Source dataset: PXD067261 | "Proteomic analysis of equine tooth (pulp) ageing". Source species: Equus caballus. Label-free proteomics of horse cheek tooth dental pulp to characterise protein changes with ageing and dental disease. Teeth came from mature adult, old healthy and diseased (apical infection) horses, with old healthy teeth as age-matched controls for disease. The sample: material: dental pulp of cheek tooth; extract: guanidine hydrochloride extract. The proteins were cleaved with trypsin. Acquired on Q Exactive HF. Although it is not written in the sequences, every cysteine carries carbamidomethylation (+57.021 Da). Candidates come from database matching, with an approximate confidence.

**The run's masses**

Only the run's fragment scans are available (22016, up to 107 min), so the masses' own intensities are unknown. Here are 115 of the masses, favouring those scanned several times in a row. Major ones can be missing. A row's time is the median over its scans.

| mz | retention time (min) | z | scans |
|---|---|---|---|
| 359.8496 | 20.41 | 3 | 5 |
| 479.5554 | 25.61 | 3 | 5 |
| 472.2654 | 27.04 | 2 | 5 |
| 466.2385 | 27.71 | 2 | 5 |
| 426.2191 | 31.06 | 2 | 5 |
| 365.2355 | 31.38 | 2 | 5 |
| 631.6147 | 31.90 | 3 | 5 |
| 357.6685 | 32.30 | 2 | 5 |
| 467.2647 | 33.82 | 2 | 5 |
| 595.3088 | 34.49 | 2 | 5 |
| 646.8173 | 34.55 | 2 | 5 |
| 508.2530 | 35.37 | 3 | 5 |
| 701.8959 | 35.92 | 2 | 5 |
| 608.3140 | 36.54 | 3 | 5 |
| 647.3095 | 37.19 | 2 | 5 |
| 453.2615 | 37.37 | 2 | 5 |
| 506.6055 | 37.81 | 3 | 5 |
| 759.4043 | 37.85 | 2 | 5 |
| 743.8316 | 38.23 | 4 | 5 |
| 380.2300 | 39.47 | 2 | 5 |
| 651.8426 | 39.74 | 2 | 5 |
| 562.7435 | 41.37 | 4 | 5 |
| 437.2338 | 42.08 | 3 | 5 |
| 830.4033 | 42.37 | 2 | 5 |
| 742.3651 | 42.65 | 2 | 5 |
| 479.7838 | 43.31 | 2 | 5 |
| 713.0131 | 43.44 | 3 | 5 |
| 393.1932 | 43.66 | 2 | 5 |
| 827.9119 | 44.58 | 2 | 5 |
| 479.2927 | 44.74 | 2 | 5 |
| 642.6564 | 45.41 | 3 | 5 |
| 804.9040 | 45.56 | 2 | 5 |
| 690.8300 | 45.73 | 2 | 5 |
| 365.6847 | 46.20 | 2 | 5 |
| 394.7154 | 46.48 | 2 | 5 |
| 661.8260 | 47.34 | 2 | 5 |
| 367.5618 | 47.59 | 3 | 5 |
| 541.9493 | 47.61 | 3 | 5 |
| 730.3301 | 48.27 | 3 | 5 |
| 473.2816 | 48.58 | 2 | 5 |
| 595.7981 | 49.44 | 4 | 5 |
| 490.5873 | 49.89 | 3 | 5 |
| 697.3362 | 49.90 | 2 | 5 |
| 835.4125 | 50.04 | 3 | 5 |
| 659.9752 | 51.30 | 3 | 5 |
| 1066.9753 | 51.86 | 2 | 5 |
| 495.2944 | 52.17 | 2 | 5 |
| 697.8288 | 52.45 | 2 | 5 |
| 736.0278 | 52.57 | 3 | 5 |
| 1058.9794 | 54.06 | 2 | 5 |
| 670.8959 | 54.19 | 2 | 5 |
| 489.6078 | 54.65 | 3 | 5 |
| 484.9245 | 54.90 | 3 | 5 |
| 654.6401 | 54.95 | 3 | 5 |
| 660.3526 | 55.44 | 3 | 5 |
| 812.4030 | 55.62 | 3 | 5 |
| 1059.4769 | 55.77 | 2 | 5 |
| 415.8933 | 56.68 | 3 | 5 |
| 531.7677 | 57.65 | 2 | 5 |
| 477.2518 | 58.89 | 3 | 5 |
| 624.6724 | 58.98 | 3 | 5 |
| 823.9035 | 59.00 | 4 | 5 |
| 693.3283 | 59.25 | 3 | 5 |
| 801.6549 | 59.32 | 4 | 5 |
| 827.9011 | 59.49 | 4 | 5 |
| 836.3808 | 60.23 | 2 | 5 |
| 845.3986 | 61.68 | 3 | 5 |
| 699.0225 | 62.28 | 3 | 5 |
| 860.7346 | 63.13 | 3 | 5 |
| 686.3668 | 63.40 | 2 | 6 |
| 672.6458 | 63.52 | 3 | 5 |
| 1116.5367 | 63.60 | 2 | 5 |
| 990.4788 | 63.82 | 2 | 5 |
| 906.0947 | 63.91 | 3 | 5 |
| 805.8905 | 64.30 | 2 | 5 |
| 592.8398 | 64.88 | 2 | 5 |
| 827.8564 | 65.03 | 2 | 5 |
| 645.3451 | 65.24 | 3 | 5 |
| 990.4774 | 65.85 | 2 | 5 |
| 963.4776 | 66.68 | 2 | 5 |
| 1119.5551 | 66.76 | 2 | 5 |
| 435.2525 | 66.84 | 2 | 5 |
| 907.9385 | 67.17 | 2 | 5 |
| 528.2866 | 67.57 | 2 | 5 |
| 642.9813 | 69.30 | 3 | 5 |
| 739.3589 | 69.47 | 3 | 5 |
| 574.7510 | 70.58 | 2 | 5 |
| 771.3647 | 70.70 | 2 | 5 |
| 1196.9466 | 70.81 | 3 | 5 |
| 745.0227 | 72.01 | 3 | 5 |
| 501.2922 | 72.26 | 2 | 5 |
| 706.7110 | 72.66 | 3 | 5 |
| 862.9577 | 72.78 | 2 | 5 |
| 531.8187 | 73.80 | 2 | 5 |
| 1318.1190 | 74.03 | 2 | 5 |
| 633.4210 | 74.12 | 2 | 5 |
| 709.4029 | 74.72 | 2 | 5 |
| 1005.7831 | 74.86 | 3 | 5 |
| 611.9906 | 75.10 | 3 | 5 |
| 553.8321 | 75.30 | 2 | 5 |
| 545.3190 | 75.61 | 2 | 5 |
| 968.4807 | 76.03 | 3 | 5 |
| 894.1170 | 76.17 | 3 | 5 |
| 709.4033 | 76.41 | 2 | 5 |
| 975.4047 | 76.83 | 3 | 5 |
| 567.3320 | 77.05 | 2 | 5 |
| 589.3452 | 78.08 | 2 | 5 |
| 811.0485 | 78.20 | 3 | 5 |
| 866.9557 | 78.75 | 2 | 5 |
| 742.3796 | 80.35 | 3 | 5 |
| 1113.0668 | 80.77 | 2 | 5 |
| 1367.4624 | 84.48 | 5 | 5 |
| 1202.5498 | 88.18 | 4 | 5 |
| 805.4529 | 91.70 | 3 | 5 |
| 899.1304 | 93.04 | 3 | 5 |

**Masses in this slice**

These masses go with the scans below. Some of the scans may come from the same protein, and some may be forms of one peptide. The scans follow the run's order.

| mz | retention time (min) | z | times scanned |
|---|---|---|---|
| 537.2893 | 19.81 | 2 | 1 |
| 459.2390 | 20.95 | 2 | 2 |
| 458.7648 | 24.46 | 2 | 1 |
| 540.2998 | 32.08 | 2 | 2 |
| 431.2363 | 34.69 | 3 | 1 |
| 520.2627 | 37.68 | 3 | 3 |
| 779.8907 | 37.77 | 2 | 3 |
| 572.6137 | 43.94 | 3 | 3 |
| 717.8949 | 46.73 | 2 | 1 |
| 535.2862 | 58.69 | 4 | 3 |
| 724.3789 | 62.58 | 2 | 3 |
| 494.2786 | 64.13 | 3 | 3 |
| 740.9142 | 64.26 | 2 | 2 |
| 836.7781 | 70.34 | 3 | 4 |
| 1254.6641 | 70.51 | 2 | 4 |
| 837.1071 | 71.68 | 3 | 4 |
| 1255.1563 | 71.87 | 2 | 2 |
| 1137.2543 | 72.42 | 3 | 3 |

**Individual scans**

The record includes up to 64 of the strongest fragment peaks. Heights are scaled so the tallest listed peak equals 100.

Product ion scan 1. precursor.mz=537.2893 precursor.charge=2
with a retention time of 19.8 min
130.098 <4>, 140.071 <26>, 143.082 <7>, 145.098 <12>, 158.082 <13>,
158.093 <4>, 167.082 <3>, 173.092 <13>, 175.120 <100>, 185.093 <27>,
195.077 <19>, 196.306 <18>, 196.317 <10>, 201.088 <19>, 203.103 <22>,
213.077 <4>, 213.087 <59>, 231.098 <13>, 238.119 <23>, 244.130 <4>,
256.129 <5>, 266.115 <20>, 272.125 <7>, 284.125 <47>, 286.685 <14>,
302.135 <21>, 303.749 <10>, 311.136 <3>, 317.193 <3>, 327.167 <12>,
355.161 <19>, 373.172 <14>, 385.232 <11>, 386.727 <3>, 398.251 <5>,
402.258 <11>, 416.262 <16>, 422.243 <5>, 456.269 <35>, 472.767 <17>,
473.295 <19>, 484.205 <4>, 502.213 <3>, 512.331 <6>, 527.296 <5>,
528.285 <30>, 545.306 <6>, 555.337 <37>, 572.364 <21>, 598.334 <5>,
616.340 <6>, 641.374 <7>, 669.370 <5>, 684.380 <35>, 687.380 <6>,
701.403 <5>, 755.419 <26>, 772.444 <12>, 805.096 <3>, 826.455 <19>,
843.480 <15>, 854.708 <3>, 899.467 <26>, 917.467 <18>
Peak identities: internal AA (143.08) | internal TA-28 (145.10) | y1-17 (158.09) | internal TA (173.09) | y1 (175.12) | internal AE (201.09) | a2 (203.10) | b2-18 (213.09) | b2 (231.10) | internal TAA (244.13) | internal AAE (272.13) | b3-18 (284.13) | y5^2 (286.69) | b3 (302.14) | b4-18 (355.16) | b4 (373.17) | y3-17 (385.23) | y7^2 (386.73) | internal VAAR (398.25) | y3 (402.26) | y8^2 (422.24) | y4-17 (456.27) | y9^2 (472.77) | y4 (473.30) | b5-18 (484.21) | b5 (502.21) | p-18^2 (528.29) | y5-17 (555.34) | y5 (572.36) | y6-17 (684.38) | y6 (701.40) | y7-17 (755.42) | y7 (772.44) | y8-17 (826.46) | y8 (843.48) | b9 (899.47)
Top hit: ETAAEVAARR
Reliability: high, 99%
From: Lactotransferrin (LTF, O77811)

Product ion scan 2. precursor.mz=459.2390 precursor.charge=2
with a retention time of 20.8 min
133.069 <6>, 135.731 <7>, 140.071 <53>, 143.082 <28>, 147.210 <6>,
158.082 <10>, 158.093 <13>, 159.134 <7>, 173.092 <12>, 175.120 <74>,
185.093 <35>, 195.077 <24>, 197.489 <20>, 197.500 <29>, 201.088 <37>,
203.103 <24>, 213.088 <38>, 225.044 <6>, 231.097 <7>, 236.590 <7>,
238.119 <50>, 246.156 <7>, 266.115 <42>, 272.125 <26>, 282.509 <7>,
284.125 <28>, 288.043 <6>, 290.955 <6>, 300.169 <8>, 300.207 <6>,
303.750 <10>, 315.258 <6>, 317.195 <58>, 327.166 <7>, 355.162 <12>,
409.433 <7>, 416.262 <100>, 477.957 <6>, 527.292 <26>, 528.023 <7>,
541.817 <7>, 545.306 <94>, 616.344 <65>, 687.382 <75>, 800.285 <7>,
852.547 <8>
Compared with scan 1, this peptide measures about 156.10 Da lighter. Recurring here: that scan's b2 and y1. Moved by the same mass: scan 1's y3 to 246.16 (y2 here), y4 to 317.20 (y3 here), y5 to 416.26 (y4 here), y6 to 545.31 (y5 here), y7 to 616.34 (y6 here).
Peak identities: internal AA (143.08) | y1-17 (158.09) | internal TA (173.09) | y1 (175.12) | internal AE (201.09) | a2 (203.10) | b2-18 (213.09) | b2 (231.10) | y2 (246.16) | internal AAE (272.13) | b3-18 (284.13) | y3-17 (300.17) | y3 (317.20) | b4-18 (355.16) | y4 (416.26) | y5-18 (527.29) | y5 (545.31) | y6 (616.34) | y7 (687.38)
Top hit: ETAAEVAAR
Reliability: high, 99%
From: Lactotransferrin (LTF, O77811)

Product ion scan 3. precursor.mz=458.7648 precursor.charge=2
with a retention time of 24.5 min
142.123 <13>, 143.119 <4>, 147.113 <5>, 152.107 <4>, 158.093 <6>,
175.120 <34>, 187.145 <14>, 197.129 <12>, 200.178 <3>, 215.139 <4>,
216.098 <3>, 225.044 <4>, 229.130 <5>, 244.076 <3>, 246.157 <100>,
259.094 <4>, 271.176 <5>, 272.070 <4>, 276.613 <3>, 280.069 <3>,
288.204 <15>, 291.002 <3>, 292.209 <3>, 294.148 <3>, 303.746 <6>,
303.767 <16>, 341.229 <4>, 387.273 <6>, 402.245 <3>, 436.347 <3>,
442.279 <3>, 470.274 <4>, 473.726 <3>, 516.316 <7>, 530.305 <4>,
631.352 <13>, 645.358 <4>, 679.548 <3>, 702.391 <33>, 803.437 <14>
Peak identities: y1-17 (158.09) | y1 (175.12) | a2 (187.15) | b2-18 (197.13) | b2 (215.14) | y2-17 (271.18) | y2 (288.20) | y3 (402.25) | y4 (530.31) | y5 (631.35) | y6 (702.39) | y7 (803.44)
Top hit: LTATQNLR
Reliability: high, 99%
From: Lactotransferrin (LTF, O77811)

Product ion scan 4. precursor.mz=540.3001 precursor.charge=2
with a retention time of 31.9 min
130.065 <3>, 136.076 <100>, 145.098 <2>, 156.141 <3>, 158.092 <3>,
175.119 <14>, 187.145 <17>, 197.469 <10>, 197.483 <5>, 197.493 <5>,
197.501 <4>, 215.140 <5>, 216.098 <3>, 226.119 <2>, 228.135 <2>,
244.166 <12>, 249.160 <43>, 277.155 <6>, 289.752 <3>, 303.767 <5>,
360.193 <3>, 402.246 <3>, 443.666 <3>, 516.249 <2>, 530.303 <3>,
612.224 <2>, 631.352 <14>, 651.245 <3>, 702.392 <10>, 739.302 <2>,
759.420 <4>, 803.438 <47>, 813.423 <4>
Compared with scan 3, this peptide measures about 163.07 Da heavier. The peaks in common include that scan's y1, y3, y4, y5, y6 and y7.
Peak identities: Imm-Y (136.08) | y1-17 (158.09) | y1 (175.12) | internal LT-28 (187.15) | internal LT (215.14) | internal NL (228.14) | a2 (249.16) | b2 (277.16) | b3-18 (360.19) | y3 (402.25) | y4 (530.30) | y5 (631.35) | y6 (702.39) | y7 (803.44)
Top hit: YLTATQNLR
Reliability: high, 99%
From: Lactotransferrin (LTF, O77811)

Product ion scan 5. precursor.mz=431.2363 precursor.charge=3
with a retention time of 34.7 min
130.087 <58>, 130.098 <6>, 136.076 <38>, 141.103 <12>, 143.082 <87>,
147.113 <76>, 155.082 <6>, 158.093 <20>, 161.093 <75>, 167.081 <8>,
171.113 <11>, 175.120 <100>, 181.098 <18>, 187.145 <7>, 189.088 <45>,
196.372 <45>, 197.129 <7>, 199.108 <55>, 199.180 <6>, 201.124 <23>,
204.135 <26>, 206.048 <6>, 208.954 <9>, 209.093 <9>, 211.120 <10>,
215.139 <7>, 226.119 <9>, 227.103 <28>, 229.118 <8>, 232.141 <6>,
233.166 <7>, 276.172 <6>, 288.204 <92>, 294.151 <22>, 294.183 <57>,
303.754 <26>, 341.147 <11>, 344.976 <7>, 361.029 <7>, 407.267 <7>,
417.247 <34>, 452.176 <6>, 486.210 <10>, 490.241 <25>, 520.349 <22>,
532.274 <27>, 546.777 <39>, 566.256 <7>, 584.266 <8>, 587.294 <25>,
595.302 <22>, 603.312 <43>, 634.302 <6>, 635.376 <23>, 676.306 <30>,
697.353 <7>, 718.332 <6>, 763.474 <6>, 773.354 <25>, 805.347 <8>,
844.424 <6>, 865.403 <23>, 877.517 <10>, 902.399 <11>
Peak identities: y1-17 (130.09) | y1 (147.11) | a2 (161.09) | b2 (189.09) | y3^2 (204.14) | y2-18 (276.17) | y2 (294.18) | internal PEN (341.15) | y3 (407.27) | y4 (520.35) | internal PENKD (584.27) | y5 (635.38) | internal PENKDL (697.35) | y6 (763.47) | y7 (877.52)
Top hit: STPENKDLLFK
Reliability: high, 99%
From: Lactotransferrin (LTF, O77811)
Looks chimeric with: TPARFDADELR (3+, m/z 430.89): y1 (175.12) | b2 (199.11) | y2 (288.20) | y3 (417.25) | y4 (532.27) | y5 (603.31) | y7 (865.40)

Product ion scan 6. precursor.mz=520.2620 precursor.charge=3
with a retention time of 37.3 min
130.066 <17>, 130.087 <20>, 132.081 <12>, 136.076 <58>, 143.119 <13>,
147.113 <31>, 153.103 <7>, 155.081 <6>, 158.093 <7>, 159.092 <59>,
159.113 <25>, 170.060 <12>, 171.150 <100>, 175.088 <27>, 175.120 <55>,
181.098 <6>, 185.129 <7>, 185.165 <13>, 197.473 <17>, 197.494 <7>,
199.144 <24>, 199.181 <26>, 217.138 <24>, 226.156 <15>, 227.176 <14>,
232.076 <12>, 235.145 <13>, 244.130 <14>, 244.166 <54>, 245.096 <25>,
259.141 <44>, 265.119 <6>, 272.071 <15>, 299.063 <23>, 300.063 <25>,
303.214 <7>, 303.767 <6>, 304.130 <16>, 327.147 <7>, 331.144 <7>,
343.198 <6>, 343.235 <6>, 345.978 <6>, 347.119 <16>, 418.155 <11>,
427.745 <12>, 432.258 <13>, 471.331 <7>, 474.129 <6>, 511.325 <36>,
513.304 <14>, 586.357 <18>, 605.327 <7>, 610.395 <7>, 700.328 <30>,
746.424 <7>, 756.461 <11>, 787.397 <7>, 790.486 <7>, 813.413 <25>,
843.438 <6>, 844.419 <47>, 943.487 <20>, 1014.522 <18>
Peak identities: y1-17 (130.09) | y1 (147.11) | Imm-W (159.09) | a2 (171.15) | b2 (199.14) | y2 (303.21) | internal CAV (331.14) | internal WCA (418.16) | y3 (432.26) | y6 (787.40) | y7 (844.42) | y8 (943.49) | y9 (1014.52)
Top hit: VVWCAVGPEEERK
Reliability: high, 99%
From: Lactotransferrin (LTF, O77811)

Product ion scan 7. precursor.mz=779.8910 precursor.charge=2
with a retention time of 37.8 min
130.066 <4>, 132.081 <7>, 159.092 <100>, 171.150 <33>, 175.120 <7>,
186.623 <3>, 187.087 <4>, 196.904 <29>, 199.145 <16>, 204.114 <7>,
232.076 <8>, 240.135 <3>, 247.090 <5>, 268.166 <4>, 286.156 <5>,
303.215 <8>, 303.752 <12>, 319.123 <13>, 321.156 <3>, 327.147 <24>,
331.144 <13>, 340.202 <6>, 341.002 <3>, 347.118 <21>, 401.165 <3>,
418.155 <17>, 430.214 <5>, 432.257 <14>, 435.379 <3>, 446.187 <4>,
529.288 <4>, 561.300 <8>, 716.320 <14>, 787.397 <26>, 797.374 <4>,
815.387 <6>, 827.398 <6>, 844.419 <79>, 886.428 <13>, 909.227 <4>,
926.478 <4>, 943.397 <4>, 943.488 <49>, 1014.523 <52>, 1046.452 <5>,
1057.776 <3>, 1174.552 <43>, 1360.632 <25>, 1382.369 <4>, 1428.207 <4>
Same neutral mass as scan 6, in a different charge state and at about the same time. Recurring here: scan 6's b2, y2, y3, y6, y7, y8 and y9.
Peak identities: Imm-W (159.09) | a2 (171.15) | b2 (199.15) | internal CA (232.08) | internal VW (286.16) | y2 (303.22) | internal WC-28 (319.12) | internal CAV (331.14) | internal WC (347.12) | internal WCA (418.16) | y3 (432.26) | internal VWC (446.19) | y4 (561.30) | y6 (787.40) | y7-17 (827.40) | y7 (844.42) | y8 (943.49) | y9 (1014.52) | y10 (1174.55) | y11 (1360.63)
Top hit: VVWCAVGPEEERK
Reliability: high, 99%
From: Lactotransferrin (LTF, O77811)

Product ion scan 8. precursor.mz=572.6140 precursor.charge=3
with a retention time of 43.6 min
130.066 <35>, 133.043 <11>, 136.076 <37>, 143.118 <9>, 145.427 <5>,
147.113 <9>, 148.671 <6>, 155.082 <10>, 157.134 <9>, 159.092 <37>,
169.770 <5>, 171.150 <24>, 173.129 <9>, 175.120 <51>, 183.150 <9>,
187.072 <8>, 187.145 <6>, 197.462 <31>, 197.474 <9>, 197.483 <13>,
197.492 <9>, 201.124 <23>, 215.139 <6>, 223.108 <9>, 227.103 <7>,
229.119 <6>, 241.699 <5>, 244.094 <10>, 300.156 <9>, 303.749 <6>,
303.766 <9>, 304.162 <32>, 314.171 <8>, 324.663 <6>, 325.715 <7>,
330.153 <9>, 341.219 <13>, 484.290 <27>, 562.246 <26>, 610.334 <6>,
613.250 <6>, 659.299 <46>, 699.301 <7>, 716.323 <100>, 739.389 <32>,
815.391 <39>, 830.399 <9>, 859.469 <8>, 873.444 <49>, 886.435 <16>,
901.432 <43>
Peak identities: Imm-C(cam) (133.04) | internal GP (155.08) | Imm-W (159.09) | y1 (175.12) | internal PE (227.10) | y2 (304.16) | y5^2 (330.15) | b4 (484.29) | y4 (562.25) | y5 (659.30) | y6-17 (699.30) | y6 (716.32) | y7 (815.39) | b6 (830.40) | a7 (873.44) | y8 (886.44) | b7 (901.43)
Top hit: ERVVWCAVGPEEER
Reliability: high, 99%
From: Lactotransferrin (LTF, O77811)

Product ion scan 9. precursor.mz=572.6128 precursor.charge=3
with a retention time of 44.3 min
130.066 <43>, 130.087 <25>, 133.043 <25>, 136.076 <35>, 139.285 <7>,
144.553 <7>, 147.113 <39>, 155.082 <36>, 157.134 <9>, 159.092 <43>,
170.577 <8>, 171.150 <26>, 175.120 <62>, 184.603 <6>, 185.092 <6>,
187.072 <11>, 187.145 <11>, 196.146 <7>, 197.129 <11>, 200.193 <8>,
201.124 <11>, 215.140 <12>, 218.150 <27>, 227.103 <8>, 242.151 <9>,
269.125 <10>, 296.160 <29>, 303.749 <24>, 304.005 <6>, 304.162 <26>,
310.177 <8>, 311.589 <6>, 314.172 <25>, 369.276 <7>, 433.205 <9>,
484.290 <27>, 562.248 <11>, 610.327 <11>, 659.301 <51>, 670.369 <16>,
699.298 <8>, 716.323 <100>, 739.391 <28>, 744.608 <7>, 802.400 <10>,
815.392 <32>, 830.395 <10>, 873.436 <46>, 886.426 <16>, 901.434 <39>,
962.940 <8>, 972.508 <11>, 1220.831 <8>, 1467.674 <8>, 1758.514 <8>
Same precursor as scan 8. Shared peaks include scan 8's b7, y1, y2, y4, y5, y6, y7 and y8.
Peak identities: Imm-C(cam) (133.04) | internal GP (155.08) | Imm-W (159.09) | y1 (175.12) | b3-17^2 (184.60) | internal PE (227.10) | b2-17 (269.13) | y2 (304.16) | y3 (433.21) | b4 (484.29) | y4 (562.25) | y5 (659.30) | b5 (670.37) | y6-17 (699.30) | y6 (716.32) | a6 (802.40) | y7 (815.39) | b6 (830.40) | y8 (886.43) | b7 (901.43)
Top hit: ERVVWCAVGPEEER
Reliability: high, 99%
From: Lactotransferrin (LTF, O77811)

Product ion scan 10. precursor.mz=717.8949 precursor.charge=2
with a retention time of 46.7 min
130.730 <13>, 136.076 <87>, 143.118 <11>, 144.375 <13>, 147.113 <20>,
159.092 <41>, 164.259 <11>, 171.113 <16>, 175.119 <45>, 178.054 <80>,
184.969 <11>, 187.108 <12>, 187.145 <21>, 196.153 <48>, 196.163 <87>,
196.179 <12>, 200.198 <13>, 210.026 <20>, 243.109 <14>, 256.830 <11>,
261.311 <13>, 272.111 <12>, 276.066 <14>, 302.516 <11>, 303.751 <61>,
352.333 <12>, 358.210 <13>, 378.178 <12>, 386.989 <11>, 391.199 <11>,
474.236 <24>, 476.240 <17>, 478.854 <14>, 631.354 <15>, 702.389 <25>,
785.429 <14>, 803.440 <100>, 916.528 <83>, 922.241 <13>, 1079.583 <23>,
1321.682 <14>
Against scan 4, the neutral mass is about 355.19 Da heavier. Recurring here: scan 4's y1, y5, y6 and y7.
Peak identities: Imm-Y (136.08) | a2 (143.12) | b2 (171.11) | y1 (175.12) | internal GAN (243.11) | internal NYL (391.20) | y5 (631.35) | y6 (702.39) | y7-18 (785.43) | y7 (803.44) | y8 (916.53) | y9 (1079.58) | y12 (1321.68)
Top hit: LGANYLTATQNLR
Reliability: high, 99%
From: Lactotransferrin (LTF, O77811)

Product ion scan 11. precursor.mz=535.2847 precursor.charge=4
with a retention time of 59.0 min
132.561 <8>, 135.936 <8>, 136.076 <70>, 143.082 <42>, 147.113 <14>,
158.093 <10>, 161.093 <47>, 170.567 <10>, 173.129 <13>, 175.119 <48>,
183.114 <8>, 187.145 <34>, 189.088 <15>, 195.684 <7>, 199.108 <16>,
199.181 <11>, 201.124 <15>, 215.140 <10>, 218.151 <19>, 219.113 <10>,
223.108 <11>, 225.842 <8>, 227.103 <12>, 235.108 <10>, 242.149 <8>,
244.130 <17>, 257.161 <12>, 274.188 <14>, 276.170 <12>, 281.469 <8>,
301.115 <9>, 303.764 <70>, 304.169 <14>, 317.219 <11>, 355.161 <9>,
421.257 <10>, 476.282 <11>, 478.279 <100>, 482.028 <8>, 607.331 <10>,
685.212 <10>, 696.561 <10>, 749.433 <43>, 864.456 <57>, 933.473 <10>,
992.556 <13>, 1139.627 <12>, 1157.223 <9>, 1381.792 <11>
Peak identities: y1-17 (158.09) | a2 (161.09) | y1 (175.12) | b2 (189.09) | internal ALG (242.15) | y2-17 (257.16) | y2 (274.19) | internal GFV (304.17) | y3 (421.26) | y4 (478.28) | y7 (749.43) | y8 (864.46) | y9 (992.56) | y10 (1139.63)
Top hit: STPEN(deam)KDLLFKDSALGFVR
Reliability: fairly high, 85%
Alternative assignments: something else - very low, 15%
From: Lactotransferrin (LTF, O77811)

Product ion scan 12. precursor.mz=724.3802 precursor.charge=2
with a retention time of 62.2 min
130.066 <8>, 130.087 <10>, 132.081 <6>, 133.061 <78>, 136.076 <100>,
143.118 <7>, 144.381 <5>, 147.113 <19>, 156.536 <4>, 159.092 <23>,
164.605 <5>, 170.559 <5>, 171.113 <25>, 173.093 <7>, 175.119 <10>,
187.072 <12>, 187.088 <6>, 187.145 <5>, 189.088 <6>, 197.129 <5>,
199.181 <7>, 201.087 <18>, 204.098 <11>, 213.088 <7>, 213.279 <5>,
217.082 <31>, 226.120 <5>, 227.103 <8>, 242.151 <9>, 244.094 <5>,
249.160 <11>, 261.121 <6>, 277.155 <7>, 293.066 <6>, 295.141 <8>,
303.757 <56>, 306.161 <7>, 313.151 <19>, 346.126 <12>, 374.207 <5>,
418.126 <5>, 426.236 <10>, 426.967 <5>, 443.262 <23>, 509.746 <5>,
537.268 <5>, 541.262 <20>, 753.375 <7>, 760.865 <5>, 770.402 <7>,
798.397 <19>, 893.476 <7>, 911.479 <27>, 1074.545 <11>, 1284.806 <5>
Peak identities: y1 (133.06) | Imm-Y (136.08) | y2-17 (187.07) | y2 (204.10) | internal LGA (242.15) | y3-17 (244.09) | y3 (261.12) | internal PSQ-18 (295.14) | internal PSQ (313.15) | y4 (374.21) | b4 (426.24) | y5 (537.27) | internal PSQID (541.26) | a8 (770.40) | b8 (798.40) | b9-18 (893.48) | b9 (911.48) | b10 (1074.55)
Top hit: IPSQIDSGLYLGAN
Reliability: high, 98%
From: Lactotransferrin (LTF, O77811)

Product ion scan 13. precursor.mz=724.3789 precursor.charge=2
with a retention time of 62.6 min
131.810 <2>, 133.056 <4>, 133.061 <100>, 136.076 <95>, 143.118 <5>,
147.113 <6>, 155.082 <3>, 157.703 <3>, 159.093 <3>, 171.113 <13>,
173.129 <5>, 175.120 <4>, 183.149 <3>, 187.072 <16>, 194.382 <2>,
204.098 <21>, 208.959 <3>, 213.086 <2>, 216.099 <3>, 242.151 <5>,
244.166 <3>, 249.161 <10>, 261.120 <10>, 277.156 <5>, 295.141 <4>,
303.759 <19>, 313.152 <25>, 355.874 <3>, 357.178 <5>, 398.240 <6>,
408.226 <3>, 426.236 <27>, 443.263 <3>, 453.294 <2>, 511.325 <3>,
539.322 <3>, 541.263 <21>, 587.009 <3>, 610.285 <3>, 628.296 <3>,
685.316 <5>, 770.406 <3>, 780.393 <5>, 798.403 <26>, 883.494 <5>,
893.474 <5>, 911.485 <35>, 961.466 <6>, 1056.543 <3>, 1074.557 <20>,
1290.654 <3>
Same precursor as scan 12 and at about the same time. Shared peaks include that scan's b4, b8, b9, b10, y1, y2 and y3.
Peak identities: y1 (133.06) | Imm-Y (136.08) | internal GL-28 (143.12) | internal GL (171.11) | a2 (183.15) | y2-17 (187.07) | y2 (204.10) | internal SQ (216.10) | internal QI (242.15) | internal LY-28 (249.16) | y3 (261.12) | internal LY (277.16) | internal PSQ-18 (295.14) | internal PSQ (313.15) | y4-17 (357.18) | a4 (398.24) | b4-18 (408.23) | b4 (426.24) | a5 (511.33) | b5 (539.32) | internal PSQID (541.26) | internal PSQIDS (628.30) | a8 (770.41) | b8-18 (780.39) | b8 (798.40) | a9 (883.49) | b9-18 (893.47) | b9 (911.49) | b10-18 (1056.54) | b10 (1074.56)
Top hit: IPSQIDSGLYLGAN
Reliability: high, 99%
From: Lactotransferrin (LTF, O77811)

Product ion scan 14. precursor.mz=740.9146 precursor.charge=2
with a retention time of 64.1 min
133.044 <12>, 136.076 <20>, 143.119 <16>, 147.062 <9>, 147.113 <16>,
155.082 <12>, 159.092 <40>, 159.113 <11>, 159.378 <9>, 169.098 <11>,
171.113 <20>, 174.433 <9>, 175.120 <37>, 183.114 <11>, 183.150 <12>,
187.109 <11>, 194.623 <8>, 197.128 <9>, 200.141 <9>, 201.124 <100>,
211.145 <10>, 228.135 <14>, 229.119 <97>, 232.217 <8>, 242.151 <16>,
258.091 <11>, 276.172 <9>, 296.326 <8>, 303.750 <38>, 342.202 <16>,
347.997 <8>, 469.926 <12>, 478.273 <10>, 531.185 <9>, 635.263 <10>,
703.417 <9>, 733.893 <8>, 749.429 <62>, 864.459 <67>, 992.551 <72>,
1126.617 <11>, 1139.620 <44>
Compared with scan 11, this peptide measures about 657.30 Da lighter. The peaks in common include that scan's y1, y4, y7, y8, y9 and y10.
Peak identities: internal LG-28 (143.12) | internal LG (171.11) | y1 (175.12) | a2 (201.12) | b2 (229.12) | internal ALG (242.15) | internal FK (276.17) | b3 (342.20) | y4 (478.27) | y7 (749.43) | y8 (864.46) | y9 (992.55) | y10 (1139.62)
Top hit: DLLFKDSALGFVR
Reliability: high, 99%
From: Lactotransferrin (LTF, O77811)

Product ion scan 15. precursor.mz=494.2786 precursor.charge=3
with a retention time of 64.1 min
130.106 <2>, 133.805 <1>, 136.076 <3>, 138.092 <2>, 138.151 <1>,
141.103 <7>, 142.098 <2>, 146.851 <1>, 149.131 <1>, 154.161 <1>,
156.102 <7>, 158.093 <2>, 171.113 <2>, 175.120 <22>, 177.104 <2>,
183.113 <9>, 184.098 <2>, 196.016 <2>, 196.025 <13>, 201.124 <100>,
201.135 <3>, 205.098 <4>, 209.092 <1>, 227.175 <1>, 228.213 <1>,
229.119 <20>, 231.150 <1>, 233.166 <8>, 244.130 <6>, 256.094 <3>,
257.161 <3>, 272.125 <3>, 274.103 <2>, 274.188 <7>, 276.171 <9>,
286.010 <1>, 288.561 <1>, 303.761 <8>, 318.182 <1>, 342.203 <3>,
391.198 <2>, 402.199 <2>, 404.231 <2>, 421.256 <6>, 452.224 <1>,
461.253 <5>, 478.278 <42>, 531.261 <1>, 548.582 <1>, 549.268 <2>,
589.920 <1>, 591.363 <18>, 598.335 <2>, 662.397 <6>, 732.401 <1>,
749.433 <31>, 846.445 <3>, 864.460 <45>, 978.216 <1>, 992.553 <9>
The same neutral mass as scan 14, in a different charge state and at about the same time. Shared peaks include scan 14's b2, b3, y1, y4, y7, y8 and y9.
Peak identities: y1-17 (158.09) | internal LG (171.11) | y1 (175.12) | internal GF-28 (177.10) | a2 (201.12) | internal GF (205.10) | internal LL (227.18) | b2 (229.12) | internal KD (244.13) | internal DSA-18 (256.09) | y2-17 (257.16) | internal DSA (274.10) | y2 (274.19) | internal FK (276.17) | internal LGF (318.18) | b3 (342.20) | internal FKD (391.20) | internal KDSA (402.20) | y3-17 (404.23) | y3 (421.26) | y4-17 (461.25) | y4 (478.28) | y5 (591.36) | y6 (662.40) | b6 (732.40) | y7 (749.43) | y8-18 (846.45) | y8 (864.46) | y9 (992.55)
Top hit: DLLFKDSALGFVR
Reliability: high, 99%
From: Lactotransferrin (LTF, O77811)

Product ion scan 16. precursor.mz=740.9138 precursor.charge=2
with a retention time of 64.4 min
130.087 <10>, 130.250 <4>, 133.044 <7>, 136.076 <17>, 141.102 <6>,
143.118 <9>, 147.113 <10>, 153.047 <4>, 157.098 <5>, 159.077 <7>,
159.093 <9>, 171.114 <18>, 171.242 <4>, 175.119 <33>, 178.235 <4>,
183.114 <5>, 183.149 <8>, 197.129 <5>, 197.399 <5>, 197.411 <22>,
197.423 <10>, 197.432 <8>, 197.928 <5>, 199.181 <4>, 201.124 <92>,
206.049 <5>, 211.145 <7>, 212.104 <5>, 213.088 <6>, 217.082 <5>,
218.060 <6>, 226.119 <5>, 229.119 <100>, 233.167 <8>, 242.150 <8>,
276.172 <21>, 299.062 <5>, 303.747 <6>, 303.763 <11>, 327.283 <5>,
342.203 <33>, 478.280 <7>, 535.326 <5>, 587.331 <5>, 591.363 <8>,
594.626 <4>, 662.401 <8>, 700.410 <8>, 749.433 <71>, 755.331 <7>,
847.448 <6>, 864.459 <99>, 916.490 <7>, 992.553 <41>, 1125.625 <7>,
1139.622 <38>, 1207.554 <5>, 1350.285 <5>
Same neutral mass as scan 15, in a different charge state and at about the same time. Shared peaks include that scan's b3, y1, y4, y5, y6, y7, y8 and y9.
Peak identities: internal LG-28 (143.12) | internal SA (159.08) | internal LG (171.11) | y1 (175.12) | a2 (201.12) | b2 (229.12) | internal ALG (242.15) | internal FK (276.17) | b3 (342.20) | y4 (478.28) | y5 (591.36) | y6 (662.40) | y7 (749.43) | y8 (864.46) | y9 (992.55) | y10 (1139.62)
Top hit: DLLFKDSALGFVR
Reliability: high, 99%
From: Lactotransferrin (LTF, O77811)

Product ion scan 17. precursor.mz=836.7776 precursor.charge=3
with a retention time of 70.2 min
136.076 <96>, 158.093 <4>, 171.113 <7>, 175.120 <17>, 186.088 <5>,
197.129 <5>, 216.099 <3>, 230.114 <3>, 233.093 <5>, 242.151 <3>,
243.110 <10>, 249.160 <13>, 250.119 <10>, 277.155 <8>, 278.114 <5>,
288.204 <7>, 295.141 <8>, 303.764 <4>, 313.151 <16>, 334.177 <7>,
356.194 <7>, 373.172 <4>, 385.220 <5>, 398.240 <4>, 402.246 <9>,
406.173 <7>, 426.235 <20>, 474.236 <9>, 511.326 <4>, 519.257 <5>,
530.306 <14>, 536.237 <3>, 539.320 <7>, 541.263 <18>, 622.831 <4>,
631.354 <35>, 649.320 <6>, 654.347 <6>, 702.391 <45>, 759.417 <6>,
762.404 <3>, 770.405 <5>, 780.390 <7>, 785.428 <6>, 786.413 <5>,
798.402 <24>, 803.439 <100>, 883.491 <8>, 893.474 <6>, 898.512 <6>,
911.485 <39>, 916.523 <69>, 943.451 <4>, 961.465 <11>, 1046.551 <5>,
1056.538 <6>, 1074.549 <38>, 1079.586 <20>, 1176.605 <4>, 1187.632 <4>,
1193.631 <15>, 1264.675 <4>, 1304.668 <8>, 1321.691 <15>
Against scan 12, this peptide measures about 1060.57 Da heavier. Recurring here: scan 12's b4, b8, b9 and b10. Shifted by that mass: that scan's y1 to 1193.63 (y10 here), y2 to 1264.68 (y11 here), y3 to 1321.69 (y12 here).
Peak identities: Imm-Y (136.08) | y1-17 (158.09) | internal GL (171.11) | y1 (175.12) | internal AN (186.09) | internal SQ (216.10) | internal TQ (230.11) | internal QI (242.15) | internal QN (243.11) | internal LY-28 (249.16) | internal NY-28 (250.12) | internal LY (277.16) | internal NY (278.11) | y2 (288.20) | internal PSQ-18 (295.14) | internal PSQ (313.15) | internal GLY (334.18) | internal QNL (356.19) | internal IDSG (373.17) | y3-17 (385.22) | a4 (398.24) | y3 (402.25) | internal GANY (406.17) | b4 (426.24) | a5 (511.33) | y4 (530.31) | b5 (539.32) | internal PSQID (541.26) | y5 (631.35) | b6 (654.35) | y6 (702.39) | a8 (770.41) | b8-18 (780.39) | y7-18 (785.43) | y7-17 (786.41) | b8 (798.40) | y7 (803.44) | a9 (883.49) | b9-18 (893.47) | y8-18 (898.51) | b9 (911.49) | y8 (916.52) | a10 (1046.55) | b10-18 (1056.54) | b10 (1074.55) | y9 (1079.59) | y10-17 (1176.61) | b11 (1187.63) | y10 (1193.63) | y11 (1264.68) | y12-17 (1304.67) | y12 (1321.69)
Top hit: IPSQIDSGLYLGANYLTATQNLR
Reliability: high, 99%
From: Lactotransferrin (LTF, O77811)

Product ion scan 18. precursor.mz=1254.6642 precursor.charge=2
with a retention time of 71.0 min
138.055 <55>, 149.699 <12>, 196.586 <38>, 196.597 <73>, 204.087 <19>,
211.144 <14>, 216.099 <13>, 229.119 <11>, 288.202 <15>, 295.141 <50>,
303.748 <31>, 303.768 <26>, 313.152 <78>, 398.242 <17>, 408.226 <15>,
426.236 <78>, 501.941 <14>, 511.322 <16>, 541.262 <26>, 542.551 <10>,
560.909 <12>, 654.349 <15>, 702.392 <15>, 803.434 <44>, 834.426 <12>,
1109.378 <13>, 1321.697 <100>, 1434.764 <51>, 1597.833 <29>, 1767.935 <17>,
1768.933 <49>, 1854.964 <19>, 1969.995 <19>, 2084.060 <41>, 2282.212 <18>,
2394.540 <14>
Same neutral mass as scan 17, at another charge. Recurring here: scan 17's b4, b6, y2, y6, y7 and y12.
Peak identities: b2 (211.14) | y2 (288.20) | internal PSQ-18 (295.14) | internal PSQ (313.15) | a4 (398.24) | b4-18 (408.23) | b4 (426.24) | internal PSQID (541.26) | b6 (654.35) | y6 (702.39) | y7 (803.43) | y12 (1321.70) | y13 (1434.76) | y14 (1597.83) | y16 (1767.94) | y17 (1854.96) | y18 (1970.00)
Top hit: IPSQIDSGLYLGANYLTATQNLR
Reliability: high, 99%
From: Lactotransferrin (LTF, O77811)

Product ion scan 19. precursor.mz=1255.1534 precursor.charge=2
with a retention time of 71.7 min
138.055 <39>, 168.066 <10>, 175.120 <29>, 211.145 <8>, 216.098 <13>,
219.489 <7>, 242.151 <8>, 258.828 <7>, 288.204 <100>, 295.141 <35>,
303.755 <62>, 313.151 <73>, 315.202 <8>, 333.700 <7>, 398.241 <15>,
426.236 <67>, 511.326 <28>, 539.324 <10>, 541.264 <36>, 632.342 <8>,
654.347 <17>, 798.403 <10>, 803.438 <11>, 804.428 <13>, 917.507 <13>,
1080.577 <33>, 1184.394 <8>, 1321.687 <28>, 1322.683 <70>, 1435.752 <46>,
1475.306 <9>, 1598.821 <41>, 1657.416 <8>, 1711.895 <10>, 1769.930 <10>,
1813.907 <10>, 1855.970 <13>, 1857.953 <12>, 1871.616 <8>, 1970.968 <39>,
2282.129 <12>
Compared with scan 18, the neutral mass is about 0.98 Da heavier. Recurring here: scan 18's b2, b4, b6 and y2. Shifted by that mass: that scan's y7 to 804.43, y12 to 1322.68, y13 to 1435.75, y14 to 1598.82, y17 to 1855.97.
Peak identities: y1 (175.12) | b2 (211.15) | internal SQ (216.10) | internal QI (242.15) | y2 (288.20) | internal PSQ-18 (295.14) | internal PSQ (313.15) | a4 (398.24) | b4 (426.24) | a5 (511.33) | b5 (539.32) | internal PSQID (541.26) | y5 (632.34) | b6 (654.35) | b8 (798.40) | y7 (804.43) | y8 (917.51) | y9 (1080.58) | y12 (1322.68) | y13 (1435.75) | y14 (1598.82) | y15 (1711.90) | y17 (1855.97) | y18 (1970.97) | y21-17 (2282.13)
Top hit: IPSQIDSGLYLGANYLTATQN(deam)LR
Reliability: fairly high, 95%
From: Lactotransferrin (LTF, O77811)

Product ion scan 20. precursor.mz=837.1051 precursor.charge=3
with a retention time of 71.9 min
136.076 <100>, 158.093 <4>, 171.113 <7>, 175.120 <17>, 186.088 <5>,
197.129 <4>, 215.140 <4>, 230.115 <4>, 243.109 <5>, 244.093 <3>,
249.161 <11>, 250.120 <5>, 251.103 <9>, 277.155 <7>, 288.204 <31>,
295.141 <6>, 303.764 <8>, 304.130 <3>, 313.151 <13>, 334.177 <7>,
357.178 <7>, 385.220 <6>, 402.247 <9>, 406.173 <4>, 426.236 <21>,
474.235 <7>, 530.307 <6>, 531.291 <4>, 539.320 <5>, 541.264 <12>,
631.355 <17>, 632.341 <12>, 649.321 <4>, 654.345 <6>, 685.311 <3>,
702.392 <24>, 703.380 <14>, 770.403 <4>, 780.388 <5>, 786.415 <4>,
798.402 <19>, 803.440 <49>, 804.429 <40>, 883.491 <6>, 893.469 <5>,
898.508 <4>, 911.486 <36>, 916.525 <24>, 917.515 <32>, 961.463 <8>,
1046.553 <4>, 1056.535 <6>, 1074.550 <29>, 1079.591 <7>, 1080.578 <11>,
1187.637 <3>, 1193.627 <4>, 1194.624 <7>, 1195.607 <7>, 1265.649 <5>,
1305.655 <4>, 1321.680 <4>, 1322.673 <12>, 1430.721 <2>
Same neutral mass as scan 19, at another charge and at about the same time. A modification may sit on another residue here, which would move the fragments between the two sites. Recurring here: that scan's b4, b5, b6, b8, y1, y2 and y12.
Peak identities: Imm-Y (136.08) | y1-17 (158.09) | internal GL (171.11) | y1 (175.12) | internal LT-18 (197.13) | internal LT (215.14) | internal TQ (230.12) | internal QN (243.11) | internal GAN(deam) (244.09) | internal LY-28 (249.16) | internal LY (277.16) | y2 (288.20) | internal PSQ-18 (295.14) | internal PSQ (313.15) | internal GLY (334.18) | internal QID (357.18) | y3-17 (385.22) | y3 (402.25) | b4 (426.24) | y4 (530.31) | y9-18^2 (531.29) | b5 (539.32) | internal PSQID (541.26) | y5 (631.36) | b6 (654.35) | y6 (702.39) | a8 (770.40) | b8-18 (780.39) | y7-17 (786.42) | b8 (798.40) | y7 (803.44) | a9 (883.49) | b9-18 (893.47) | y8-18 (898.51) | b9 (911.49) | y8 (916.53) | a10 (1046.55) | b10-18 (1056.54) | b10 (1074.55) | y9 (1079.59) | b11 (1187.64) | y10 (1194.62) | y11 (1265.65) | y12-17 (1305.66) | y12 (1322.67) | b14 (1430.72)
Top hit: IPSQIDSGLYLGAN(deam)YLTATQNLR
Reliability: high, 98%
From: Lactotransferrin (LTF, O77811)

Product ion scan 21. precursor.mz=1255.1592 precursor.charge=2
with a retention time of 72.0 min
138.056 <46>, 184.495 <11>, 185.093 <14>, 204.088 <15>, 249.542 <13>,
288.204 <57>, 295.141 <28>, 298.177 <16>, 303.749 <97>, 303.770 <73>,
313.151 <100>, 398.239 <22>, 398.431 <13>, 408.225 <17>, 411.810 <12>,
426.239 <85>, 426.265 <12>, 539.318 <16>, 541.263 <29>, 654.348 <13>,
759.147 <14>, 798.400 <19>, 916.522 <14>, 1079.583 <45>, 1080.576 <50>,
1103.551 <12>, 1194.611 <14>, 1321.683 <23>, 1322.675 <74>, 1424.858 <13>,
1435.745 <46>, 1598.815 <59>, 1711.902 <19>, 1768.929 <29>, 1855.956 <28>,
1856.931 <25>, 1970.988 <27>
Same neutral mass as scan 20, at another charge and at about the same time. Recurring here: that scan's b5, b6, b8, y2, y8, y9, y10 and y12.
Peak identities: internal PS (185.09) | y2 (288.20) | internal PSQ-18 (295.14) | b3 (298.18) | internal PSQ (313.15) | a4 (398.24) | b4-18 (408.23) | b4 (426.24) | b5 (539.32) | internal PSQID (541.26) | b6 (654.35) | b8 (798.40) | y8 (916.52) | y9 (1079.58) | y10 (1194.61) | y12 (1322.68) | y13 (1435.75) | y14 (1598.82) | y15 (1711.90) | y16 (1768.93) | y17 (1855.96) | y18 (1970.99)
Top hit: IPSQIDSGLYLGAN(deam)YLTATQNLR
Reliability: fairly high, 90%
Alternative assignments: IPSQIDSGLYLGANYLTATQN(deam)LR - very low, 5%
From: Lactotransferrin (LTF, O77811)

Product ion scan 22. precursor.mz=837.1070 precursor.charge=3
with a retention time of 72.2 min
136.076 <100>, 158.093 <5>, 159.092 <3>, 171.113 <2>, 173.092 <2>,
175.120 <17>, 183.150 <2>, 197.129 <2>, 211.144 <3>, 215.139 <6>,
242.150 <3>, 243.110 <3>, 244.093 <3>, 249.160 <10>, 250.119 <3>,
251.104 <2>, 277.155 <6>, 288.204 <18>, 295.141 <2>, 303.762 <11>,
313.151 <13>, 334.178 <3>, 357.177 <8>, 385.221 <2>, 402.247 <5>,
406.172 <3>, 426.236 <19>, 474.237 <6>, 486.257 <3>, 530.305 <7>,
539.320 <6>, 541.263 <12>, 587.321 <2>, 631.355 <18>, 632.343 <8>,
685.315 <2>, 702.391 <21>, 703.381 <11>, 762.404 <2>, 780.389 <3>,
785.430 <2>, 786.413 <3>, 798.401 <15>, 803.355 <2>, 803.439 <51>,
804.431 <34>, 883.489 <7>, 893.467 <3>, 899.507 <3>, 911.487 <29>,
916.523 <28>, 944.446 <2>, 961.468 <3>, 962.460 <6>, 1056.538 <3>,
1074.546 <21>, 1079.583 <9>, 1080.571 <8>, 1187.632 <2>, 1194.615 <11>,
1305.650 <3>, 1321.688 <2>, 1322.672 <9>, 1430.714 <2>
The same neutral mass as scan 21, at another charge and at about the same time. Shared peaks include that scan's b4, b5, b8, y2, y8, y9, y10 and y12.
Peak identities: Imm-Y (136.08) | y1-17 (158.09) | internal GL (171.11) | internal TA (173.09) | y1 (175.12) | a2 (183.15) | internal LT-18 (197.13) | b2 (211.14) | internal LT (215.14) | internal QI (242.15) | internal QN (243.11) | internal GAN(deam) (244.09) | internal LY-28 (249.16) | internal LY (277.16) | y2 (288.20) | internal PSQ-18 (295.14) | internal PSQ (313.15) | internal GLY (334.18) | internal QID (357.18) | y3-17 (385.22) | y3 (402.25) | b4 (426.24) | y4 (530.31) | b5 (539.32) | internal PSQID (541.26) | y5 (631.36) | y6 (702.39) | b8-18 (780.39) | y7-18 (785.43) | y7-17 (786.41) | b8 (798.40) | y7 (803.44) | a9 (883.49) | b9-18 (893.47) | b9 (911.49) | y8 (916.52) | b10-18 (1056.54) | b10 (1074.55) | y9 (1079.58) | b11 (1187.63) | y10 (1194.62) | y12-17 (1305.65) | y12 (1322.67) | b14 (1430.71)
Top hit: IPSQIDSGLYLGAN(deam)YLTATQNLR
Reliability: high, 98%
From: Lactotransferrin (LTF, O77811)

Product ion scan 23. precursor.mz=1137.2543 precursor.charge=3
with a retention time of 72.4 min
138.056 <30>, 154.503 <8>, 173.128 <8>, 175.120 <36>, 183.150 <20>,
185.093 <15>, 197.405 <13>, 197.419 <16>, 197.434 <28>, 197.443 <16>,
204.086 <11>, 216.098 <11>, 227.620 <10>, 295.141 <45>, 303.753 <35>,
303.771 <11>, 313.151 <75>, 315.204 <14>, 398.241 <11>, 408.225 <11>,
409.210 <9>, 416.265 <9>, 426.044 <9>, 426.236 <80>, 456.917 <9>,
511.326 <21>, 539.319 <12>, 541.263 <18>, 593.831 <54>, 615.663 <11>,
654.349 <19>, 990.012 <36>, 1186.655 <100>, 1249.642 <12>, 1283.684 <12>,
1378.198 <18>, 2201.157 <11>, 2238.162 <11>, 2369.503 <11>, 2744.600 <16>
Peak identities: y1 (175.12) | a2 (183.15) | internal PS (185.09) | internal SQ (216.10) | internal PSQ-18 (295.14) | internal PSQ (313.15) | a4 (398.24) | b4-18 (408.23) | b4-17 (409.21) | y4 (416.27) | b4 (426.24) | a5 (511.33) | b5 (539.32) | internal PSQID (541.26) | y11^2 (593.83) | b6 (654.35) | y18^2 (990.01) | y11 (1186.66) | y12-18 (1283.68)
Top hit: IPSQIDSGLYLGANYLTATQN(deam)LRETAAEVAAR isolated at M+2
Reliability: low, 60%
Alternative assignments: something else - low, 40%
From: Lactotransferrin (LTF, O77811), if the peptide is right

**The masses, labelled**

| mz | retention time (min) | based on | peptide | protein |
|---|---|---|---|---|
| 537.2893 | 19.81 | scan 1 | ETAAEVAARR | LTF |
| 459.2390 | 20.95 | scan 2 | ETAAEVAAR | LTF |
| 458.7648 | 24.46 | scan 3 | LTATQNLR | LTF |
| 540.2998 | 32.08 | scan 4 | YLTATQNLR | LTF |
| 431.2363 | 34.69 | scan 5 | STPENKDLLFK | LTF |
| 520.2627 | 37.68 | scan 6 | VVWCAVGPEEERK | LTF |
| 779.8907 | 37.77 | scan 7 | VVWCAVGPEEERK | LTF |
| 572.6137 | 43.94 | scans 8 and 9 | ERVVWCAVGPEEER | LTF |
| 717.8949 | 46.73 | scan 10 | LGANYLTATQNLR | LTF |
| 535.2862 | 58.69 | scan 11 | STPEN(deam)KDLLFKDSALGFVR | LTF |
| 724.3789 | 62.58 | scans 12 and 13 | IPSQIDSGLYLGAN | LTF |
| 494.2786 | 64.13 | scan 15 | DLLFKDSALGFVR | LTF |
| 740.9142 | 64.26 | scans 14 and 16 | DLLFKDSALGFVR | LTF |
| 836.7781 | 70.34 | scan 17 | IPSQIDSGLYLGANYLTATQNLR | LTF |
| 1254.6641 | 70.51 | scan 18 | IPSQIDSGLYLGANYLTATQNLR | LTF |
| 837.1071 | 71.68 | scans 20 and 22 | IPSQIDSGLYLGAN(deam)YLTATQNLR | LTF |
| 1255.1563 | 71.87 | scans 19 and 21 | IPSQIDSGLYLGANYLTATQN(deam)LR | LTF |
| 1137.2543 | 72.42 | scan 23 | IPSQIDSGLYLGANYLTATQN(deam)LRETAAEVAAR isolated at M+2 (uncertain) | LTF, if the peptide is right |

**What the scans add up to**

- Scans 1, 2, 3, 4, 5, 6, 7, 8, 9, 10, 11, 12, 13, 14, 15, 16, 17, 18, 19, 20, 21 and 22: 12 peptides of Lactotransferrin (LTF, O77811). These scans cover residues 297-363 of its 695 residues. Scan 23 may belong here too.